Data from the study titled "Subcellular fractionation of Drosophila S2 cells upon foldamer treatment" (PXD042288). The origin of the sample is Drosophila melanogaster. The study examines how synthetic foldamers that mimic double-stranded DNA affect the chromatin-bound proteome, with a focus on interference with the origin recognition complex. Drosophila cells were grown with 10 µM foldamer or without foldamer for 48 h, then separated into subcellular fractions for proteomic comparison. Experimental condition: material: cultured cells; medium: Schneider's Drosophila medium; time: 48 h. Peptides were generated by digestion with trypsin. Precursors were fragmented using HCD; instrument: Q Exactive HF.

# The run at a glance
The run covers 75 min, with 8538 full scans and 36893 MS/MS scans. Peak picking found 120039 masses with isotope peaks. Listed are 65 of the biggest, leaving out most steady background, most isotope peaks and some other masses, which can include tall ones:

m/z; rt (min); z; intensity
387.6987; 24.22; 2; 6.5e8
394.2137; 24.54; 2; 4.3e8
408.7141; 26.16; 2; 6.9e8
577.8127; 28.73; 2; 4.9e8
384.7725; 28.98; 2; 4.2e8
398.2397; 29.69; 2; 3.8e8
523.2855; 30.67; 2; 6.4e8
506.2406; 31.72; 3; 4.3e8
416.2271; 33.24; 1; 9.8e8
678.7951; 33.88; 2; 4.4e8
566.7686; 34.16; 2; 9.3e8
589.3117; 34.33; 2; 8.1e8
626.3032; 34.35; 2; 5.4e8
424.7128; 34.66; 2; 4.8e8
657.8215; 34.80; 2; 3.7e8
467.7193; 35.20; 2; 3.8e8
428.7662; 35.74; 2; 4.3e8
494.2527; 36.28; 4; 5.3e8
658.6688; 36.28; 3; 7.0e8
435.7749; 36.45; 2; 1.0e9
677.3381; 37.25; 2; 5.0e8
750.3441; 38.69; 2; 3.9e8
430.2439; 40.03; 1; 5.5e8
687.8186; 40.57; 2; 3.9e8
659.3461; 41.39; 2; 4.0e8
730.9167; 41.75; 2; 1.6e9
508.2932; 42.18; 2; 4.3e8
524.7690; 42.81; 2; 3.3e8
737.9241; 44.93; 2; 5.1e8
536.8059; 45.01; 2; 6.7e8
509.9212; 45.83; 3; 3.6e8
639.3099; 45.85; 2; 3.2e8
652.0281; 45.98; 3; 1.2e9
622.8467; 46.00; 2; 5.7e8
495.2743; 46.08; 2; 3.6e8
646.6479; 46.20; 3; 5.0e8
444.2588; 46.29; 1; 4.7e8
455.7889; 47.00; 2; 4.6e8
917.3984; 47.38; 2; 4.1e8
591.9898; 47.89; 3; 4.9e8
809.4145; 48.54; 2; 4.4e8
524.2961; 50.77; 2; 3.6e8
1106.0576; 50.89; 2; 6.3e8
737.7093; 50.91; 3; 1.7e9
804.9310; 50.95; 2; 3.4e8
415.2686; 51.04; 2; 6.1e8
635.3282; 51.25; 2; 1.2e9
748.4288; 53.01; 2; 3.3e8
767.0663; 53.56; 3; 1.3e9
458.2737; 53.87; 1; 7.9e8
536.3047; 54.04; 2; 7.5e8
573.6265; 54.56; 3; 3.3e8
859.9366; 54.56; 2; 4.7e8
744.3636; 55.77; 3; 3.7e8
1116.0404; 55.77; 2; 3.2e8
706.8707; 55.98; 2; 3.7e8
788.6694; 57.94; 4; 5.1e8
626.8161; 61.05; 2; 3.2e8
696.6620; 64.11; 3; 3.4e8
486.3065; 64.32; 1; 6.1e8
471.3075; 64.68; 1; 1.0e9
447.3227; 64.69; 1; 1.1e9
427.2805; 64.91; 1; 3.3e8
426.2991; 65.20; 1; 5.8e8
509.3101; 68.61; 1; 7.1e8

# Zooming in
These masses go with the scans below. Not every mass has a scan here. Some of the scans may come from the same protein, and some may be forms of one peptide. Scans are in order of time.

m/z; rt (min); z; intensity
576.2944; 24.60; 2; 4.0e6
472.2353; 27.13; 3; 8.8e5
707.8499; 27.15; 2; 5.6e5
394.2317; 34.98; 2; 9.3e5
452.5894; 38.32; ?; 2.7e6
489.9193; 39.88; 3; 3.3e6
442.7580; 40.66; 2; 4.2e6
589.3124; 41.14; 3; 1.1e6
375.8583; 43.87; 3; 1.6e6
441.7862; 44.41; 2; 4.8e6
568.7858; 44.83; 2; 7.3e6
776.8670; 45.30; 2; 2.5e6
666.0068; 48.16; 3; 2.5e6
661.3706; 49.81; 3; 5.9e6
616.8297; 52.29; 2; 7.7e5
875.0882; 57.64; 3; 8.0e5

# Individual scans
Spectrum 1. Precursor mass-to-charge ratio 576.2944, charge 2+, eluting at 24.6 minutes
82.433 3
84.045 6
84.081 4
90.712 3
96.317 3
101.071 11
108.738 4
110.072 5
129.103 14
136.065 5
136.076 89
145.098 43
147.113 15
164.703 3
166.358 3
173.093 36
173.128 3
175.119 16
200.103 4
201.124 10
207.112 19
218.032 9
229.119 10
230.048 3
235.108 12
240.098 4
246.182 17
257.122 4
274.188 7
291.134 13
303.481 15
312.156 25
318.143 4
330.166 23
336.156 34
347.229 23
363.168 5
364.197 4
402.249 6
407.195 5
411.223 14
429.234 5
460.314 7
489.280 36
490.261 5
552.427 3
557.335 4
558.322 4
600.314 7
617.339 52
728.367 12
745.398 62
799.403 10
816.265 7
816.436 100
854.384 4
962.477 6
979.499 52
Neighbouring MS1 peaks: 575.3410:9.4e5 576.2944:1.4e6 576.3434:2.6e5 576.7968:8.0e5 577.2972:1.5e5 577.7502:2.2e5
Assignment: none found

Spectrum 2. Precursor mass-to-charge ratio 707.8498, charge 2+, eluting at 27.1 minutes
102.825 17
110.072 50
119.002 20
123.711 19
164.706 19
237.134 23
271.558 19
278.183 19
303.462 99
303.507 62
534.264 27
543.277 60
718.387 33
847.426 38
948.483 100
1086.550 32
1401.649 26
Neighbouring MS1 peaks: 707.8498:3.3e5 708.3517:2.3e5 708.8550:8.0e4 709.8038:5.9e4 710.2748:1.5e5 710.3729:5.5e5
Assignment: TEVHTEINTNTR
Conf.: 90%
Protein: Twinfilin (twf, Q9VFM9)
Fragment ions: {"y6": 718.387, "y7": 847.426, "y8": 948.483, "y9^2+": 543.277, "y9-H2O^2+": 534.264, "int(VH)": 237.134, "imm. H": 110.072}

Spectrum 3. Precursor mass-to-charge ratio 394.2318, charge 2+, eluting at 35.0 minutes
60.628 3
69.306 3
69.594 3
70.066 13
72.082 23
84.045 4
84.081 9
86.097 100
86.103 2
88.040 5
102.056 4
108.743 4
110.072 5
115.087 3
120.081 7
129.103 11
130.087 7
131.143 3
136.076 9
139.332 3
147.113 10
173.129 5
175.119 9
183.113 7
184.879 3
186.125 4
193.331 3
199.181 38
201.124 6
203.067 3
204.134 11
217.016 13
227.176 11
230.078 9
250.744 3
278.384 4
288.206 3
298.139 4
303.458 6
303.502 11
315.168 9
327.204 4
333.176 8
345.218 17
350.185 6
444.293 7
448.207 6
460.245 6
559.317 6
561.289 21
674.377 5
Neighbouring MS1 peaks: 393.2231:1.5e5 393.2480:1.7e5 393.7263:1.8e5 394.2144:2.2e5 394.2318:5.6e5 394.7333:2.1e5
Assignment: LLLDEGK
Conf.: 99%
Protein: LP22840p (CG5822, Q7KTP7)
Fragment ions: {"y1": 147.113, "y2": 204.134, "y3": 333.176, "y4": 448.207, "y5": 561.289, "y6": 674.377, "b2": 227.176, "y1-H2O": 129.103, "y1-NH3": 130.087, "y2-H2O": 186.125, "y3-H2O": 315.168, "a2": 199.181, "imm. E-H2O": 84.045, "imm. K-NH3": 84.081, "imm. L/I": 86.097, "imm. D": 88.040, "imm. E": 102.056}

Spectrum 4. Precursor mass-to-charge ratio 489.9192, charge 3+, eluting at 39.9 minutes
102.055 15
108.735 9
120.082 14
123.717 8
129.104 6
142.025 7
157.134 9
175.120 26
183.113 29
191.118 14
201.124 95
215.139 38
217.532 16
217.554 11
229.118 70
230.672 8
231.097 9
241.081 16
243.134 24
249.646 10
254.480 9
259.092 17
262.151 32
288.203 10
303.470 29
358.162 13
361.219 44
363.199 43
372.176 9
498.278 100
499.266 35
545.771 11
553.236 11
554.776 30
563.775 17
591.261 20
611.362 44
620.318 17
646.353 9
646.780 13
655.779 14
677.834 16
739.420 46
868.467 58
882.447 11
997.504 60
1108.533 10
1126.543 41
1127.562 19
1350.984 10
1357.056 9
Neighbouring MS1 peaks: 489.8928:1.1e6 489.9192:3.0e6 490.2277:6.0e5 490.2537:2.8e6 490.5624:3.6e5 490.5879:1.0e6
Assignment: IDLEEEQIHVSR
Conf.: 99%
Protein: Twinfilin (twf, Q9VFM9)
Fragment ions: {"y1": 175.120, "y2": 262.151, "y3": 361.219, "y4": 498.278, "y4^2+": 249.646, "y5": 611.362, "y6": 739.420, "y7": 868.467, "y8": 997.504, "y9": 1126.543, "y9^2+": 563.775, "y10^2+": 620.318, "y11^2+": 677.834, "b2": 229.118, "y9-H2O": 1108.533, "y9-H2O^2+": 554.776, "a2": 201.124, "int(LE-CO)": 215.139, "int(EE-CO)": 231.097, "int(EE-H2O)": 241.081, "int(LE)": 243.134, "int(EE)": 259.092, "int(DLE)": 358.162, "int(LEE)": 372.176, "imm. E": 102.055}

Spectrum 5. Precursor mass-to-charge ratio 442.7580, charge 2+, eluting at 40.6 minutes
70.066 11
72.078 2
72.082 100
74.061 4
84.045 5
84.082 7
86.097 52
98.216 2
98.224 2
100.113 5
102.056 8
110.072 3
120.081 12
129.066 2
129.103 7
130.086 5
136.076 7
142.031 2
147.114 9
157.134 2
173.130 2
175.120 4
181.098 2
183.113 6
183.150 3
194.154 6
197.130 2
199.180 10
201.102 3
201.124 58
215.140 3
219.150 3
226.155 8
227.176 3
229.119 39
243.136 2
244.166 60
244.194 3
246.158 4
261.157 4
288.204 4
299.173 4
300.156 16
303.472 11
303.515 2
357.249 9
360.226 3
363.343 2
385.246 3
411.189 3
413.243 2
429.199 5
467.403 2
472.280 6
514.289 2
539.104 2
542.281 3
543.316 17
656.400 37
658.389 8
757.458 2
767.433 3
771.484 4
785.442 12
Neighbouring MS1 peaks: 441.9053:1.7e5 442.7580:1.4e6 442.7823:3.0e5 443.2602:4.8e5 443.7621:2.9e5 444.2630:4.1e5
Assignment: VELADLPK
Conf.: 99%
Protein: Twinfilin (twf, Q9VFM9)
Fragment ions: {"y1": 147.114, "y2": 244.166, "y3": 357.249, "y4": 472.280, "y5": 543.316, "y6": 656.400, "y7": 785.442, "b2": 229.119, "b4": 413.243, "y1-H2O": 129.103, "y1-NH3": 130.086, "y2-H2O": 226.155, "y7-H2O": 767.433, "a2": 201.124, "a4": 385.246, "int(EL-CO)": 215.140, "int(EL)": 243.136, "int(LAD)": 300.156, "int(ELAD)": 429.199, "imm. P": 70.066, "imm. V": 72.082, "imm. E-H2O": 84.045, "imm. K-NH3": 84.082, "imm. L/I": 86.097, "imm. E": 102.056}

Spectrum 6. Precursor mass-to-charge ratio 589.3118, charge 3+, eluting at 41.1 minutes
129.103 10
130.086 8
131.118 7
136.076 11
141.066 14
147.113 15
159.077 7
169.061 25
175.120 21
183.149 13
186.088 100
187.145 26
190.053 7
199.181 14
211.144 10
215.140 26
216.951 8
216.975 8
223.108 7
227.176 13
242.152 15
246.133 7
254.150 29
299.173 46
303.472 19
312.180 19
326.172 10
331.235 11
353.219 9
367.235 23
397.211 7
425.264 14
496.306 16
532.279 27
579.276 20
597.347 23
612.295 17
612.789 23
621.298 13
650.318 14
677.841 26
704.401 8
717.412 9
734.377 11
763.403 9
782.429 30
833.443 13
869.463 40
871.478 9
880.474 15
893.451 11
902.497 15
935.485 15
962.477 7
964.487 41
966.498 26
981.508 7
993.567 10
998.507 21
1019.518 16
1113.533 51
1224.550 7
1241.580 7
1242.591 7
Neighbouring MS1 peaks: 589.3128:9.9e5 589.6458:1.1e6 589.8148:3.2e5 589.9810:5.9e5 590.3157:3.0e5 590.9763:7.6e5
Assignment: ANLLLQDESGQTALHR
Conf.: 99%
Protein: LP22840p (CG5822, Q7KTP7)
Fragment ions: {"y1": 175.120, "y2": 312.180, "y3": 425.264, "y4": 496.306, "y5": 597.347, "y7": 782.429, "y8": 869.463, "y9": 998.507, "y10": 1113.533, "y11": 1241.580, "y11^2+": 621.298, "y12^2+": 677.841, "y13^2+": 734.377, "b2": 186.088, "b3": 299.173, "y11-H2O^2+": 612.295, "y11-NH3^2+": 612.789, "b2-NH3": 169.061, "b9-H2O": 966.498, "int(LL-CO)": 199.181, "int(LL)": 227.176, "int(LQ)": 242.152, "y11 isotope": 1242.591}

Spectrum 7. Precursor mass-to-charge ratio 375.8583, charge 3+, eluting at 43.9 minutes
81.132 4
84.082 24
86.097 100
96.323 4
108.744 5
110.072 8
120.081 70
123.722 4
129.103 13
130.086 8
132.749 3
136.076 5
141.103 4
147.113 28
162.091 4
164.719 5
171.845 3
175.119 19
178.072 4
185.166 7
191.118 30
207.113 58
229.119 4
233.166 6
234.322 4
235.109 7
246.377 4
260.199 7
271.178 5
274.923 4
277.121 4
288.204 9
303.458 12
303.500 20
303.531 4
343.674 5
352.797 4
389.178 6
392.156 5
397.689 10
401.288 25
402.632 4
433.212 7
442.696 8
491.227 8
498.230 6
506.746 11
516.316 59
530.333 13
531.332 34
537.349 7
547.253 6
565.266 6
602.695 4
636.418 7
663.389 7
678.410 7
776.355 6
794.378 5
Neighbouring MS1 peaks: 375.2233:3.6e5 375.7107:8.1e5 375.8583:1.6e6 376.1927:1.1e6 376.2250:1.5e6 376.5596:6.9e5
Assignment: LTC[+58.0055]SDFLLR
Conf.: 60%
Protein: Nuclear pore complex protein Nup205 (Nup205, Q8IQV9), if the peptide is right
Fragment ions: {"y1": 175.119, "y2": 288.204, "y3": 401.288, "y5": 663.389, "y8^2+": 506.746, "y2-NH3": 271.178, "y4-NH3": 531.332, "y8-NH3^2+": 498.230, "imm. L/I": 86.097, "imm. F": 120.081}

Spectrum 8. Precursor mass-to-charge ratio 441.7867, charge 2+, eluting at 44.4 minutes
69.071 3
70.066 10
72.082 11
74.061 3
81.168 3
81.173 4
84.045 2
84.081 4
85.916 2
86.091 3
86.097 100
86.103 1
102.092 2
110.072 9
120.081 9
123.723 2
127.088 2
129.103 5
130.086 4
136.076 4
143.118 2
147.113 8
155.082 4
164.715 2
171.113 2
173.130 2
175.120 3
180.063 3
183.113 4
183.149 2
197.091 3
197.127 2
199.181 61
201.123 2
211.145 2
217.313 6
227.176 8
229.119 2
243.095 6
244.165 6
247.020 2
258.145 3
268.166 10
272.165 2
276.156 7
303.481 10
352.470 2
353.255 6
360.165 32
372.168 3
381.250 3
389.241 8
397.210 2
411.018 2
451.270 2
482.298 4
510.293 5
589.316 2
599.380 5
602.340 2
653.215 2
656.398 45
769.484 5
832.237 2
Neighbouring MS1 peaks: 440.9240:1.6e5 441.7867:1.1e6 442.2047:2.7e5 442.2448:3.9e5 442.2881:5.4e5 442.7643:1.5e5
Assignment: LIGPLLEK
Conf.: 99%
Protein: Twinfilin (twf, Q9VFM9)
Fragment ions: {"y1": 147.113, "y2": 276.156, "y3": 389.241, "y5": 599.380, "y6": 656.398, "y7": 769.484, "b2": 227.176, "b4": 381.250, "y1-H2O": 129.103, "y1-NH3": 130.086, "y2-H2O": 258.145, "a2": 199.181, "a4": 353.255, "int(GP-CO)": 127.088, "int(IG-CO)": 143.118, "int(GP)": 155.082, "int(IG)": 171.113, "int(PL-CO)": 183.149, "int(PL)": 211.145, "int(IGP)": 268.166, "imm. P": 70.066, "imm. E-H2O": 84.045, "imm. K-NH3": 84.081, "imm. L/I": 86.097}

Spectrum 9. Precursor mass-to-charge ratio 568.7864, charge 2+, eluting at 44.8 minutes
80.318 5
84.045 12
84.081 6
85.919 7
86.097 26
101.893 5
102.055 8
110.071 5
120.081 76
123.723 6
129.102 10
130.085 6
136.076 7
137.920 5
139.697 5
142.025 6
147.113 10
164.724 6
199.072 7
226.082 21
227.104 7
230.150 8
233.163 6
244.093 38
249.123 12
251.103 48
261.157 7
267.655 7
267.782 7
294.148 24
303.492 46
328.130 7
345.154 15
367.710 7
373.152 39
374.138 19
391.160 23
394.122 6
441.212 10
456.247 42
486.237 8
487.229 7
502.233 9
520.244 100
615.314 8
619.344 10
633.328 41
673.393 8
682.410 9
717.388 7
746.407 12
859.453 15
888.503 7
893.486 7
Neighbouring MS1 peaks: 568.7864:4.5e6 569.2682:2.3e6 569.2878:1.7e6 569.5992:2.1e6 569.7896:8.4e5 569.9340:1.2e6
Assignment: ENFLLPEM[Oxidation]K
Conf.: 99%
Protein: Protein archease-like (Archease, Q9VD92)
Fragment ions: {"y1": 147.113, "y2": 294.148, "y4": 520.244, "y5": 633.328, "y6": 746.407, "y7": 893.486, "b2": 244.093, "b3": 391.160, "y1-H2O": 129.102, "y1-NH3": 130.085, "y2-CH4SO": 230.150, "y4-CH4SO": 456.247, "y4-H2O": 502.233, "y5-H2O": 615.314, "y6-CH4SO": 682.410, "b2-H2O": 226.082, "b3-H2O": 373.152, "b3-NH3": 374.138, "b4-H2O": 486.237, "a1": 102.055, "int(PE)": 227.104, "imm. E-H2O": 84.045, "imm. K-NH3": 84.081, "imm. L/I": 86.097, "imm. F": 120.081}

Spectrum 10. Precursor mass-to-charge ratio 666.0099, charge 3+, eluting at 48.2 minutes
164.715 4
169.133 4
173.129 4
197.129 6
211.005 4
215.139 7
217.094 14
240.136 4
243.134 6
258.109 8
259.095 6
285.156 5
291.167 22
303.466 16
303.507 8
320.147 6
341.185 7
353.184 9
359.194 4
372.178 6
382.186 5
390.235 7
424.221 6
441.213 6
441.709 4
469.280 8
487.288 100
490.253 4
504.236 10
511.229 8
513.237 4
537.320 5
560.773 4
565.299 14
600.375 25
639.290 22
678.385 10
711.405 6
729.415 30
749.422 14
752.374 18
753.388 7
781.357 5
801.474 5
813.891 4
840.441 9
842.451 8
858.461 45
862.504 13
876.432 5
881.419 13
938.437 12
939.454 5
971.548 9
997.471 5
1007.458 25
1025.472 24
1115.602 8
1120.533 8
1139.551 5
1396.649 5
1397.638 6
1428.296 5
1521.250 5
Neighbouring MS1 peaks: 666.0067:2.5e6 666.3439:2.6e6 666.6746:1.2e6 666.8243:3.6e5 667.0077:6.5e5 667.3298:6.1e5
Assignment: not identified

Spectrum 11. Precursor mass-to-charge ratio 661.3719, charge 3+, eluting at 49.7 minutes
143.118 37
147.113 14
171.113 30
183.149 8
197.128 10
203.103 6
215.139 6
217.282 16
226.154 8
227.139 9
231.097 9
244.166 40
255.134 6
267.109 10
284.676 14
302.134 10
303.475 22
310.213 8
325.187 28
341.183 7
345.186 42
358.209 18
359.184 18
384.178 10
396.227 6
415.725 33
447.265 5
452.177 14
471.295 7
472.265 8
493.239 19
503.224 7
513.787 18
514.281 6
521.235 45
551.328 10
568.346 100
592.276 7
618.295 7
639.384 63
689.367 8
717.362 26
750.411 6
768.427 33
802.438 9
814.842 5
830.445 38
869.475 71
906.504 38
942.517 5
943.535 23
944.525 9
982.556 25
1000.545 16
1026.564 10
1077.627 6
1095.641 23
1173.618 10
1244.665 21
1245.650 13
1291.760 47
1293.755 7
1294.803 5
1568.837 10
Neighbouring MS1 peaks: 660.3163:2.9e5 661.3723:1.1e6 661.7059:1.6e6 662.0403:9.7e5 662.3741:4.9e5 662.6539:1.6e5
Assignment: unidentified

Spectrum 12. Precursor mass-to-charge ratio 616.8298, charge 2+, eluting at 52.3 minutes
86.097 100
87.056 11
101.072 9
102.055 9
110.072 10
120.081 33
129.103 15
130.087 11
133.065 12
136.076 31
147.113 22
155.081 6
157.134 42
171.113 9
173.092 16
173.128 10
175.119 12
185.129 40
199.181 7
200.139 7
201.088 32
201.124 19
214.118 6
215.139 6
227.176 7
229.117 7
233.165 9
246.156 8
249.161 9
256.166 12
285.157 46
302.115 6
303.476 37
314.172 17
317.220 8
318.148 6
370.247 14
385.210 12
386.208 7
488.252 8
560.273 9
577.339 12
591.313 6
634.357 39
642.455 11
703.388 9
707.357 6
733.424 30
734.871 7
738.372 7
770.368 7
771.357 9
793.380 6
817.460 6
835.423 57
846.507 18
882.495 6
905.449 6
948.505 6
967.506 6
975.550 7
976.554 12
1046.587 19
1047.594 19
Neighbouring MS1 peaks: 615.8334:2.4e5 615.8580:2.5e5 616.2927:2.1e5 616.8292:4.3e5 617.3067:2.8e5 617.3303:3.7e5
Assignment: LGNLPFSIDEK
Conf.: 98%
Protein: 2-oxoglutarate and iron-dependent oxygenase JMJD4 homolog (JMJD4, Q9VJ97)
Fragment ions: {"y1": 147.113, "y6": 738.372, "y7": 835.423, "y8": 948.505, "b2": 171.113, "b3": 285.157, "y1-H2O": 129.103, "y1-NH3": 130.087, "int(PFSID)": 560.273, "imm. L/I": 86.097, "imm. N": 87.056, "imm. E": 102.055, "imm. F": 120.081}

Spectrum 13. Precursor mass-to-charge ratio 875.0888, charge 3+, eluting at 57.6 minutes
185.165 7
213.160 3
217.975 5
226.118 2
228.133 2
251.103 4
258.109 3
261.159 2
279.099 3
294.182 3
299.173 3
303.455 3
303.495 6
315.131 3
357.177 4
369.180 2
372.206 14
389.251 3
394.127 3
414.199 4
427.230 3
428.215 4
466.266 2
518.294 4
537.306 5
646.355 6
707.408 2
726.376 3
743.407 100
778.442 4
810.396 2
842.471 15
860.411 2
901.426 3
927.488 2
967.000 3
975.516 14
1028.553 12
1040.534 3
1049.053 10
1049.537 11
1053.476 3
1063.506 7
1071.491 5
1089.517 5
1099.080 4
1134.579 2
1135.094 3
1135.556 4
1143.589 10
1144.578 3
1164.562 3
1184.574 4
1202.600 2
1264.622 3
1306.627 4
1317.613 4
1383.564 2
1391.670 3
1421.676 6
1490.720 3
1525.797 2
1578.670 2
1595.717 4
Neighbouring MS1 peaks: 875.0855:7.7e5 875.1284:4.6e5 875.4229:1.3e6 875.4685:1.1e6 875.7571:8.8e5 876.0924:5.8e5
Assignment: VIETGTANDSTIDYDWVPQETLR
Conf.: 99%
Protein: Translocon-associated protein subunit alpha (l(1)G0320, Q9W335)
Fragment ions: {"y3": 389.251, "y4": 518.294, "y5": 646.355, "y6": 743.407, "y6^2+": 372.206, "y7": 842.471, "y8": 1028.553, "y9": 1143.589, "y10": 1306.627, "y11": 1421.676, "b2": 213.160, "b9": 901.426, "b11": 1089.517, "b12": 1202.600, "b13": 1317.613, "b15": 1595.717, "y6-NH3": 726.376, "y18-H2O^2+": 1053.476, "b11-H2O": 1071.491, "b12-H2O": 1184.574, "b15-NH3": 1578.670, "a2": 185.165, "int(PQ)": 226.118, "int(DY-CO)": 251.103, "int(QE)": 258.109, "int(DY)": 279.099, "int(DYD)": 394.127}

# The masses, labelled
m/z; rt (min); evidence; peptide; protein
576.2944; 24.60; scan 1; unknown; -
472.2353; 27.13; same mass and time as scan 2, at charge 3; TEVHTEINTNTR; twf
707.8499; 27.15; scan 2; TEVHTEINTNTR; twf
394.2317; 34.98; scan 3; LLLDEGK; LP22840p (Q7KTP7)
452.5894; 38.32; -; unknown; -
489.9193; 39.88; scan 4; IDLEEEQIHVSR; twf
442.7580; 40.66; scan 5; VELADLPK; twf
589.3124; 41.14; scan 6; ANLLLQDESGQTALHR; LP22840p (Q7KTP7)
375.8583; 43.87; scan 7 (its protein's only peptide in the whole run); LTC[+58.0055]SDFLLR (uncertain); Nup205, if the peptide is right (rests on one peptide)
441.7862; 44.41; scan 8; LIGPLLEK; twf
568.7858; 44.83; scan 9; ENFLLPEM[Oxidation]K; Archease
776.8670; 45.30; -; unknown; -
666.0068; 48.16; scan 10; unknown; -
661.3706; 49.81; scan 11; unknown; -
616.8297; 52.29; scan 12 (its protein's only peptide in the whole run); LGNLPFSIDEK; JMJD4 (rests on one peptide)
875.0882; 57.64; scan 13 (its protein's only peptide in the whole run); VIETGTANDSTIDYDWVPQETLR; Translocon-associated protein subunit alpha (Q9W335) (rests on one peptide)

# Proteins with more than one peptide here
- Scans 2, 4, 5 and 8: 4 peptides of Twinfilin (twf, Q9VFM9). These scans cover residues 56-63, 160-171, 205-216 and 220-227 of its 343 residues.
- Scans 3 and 6: 2 peptides of LP22840p (CG5822, Q7KTP7). These scans cover residues 77-83 and 117-132 of its 181 residues.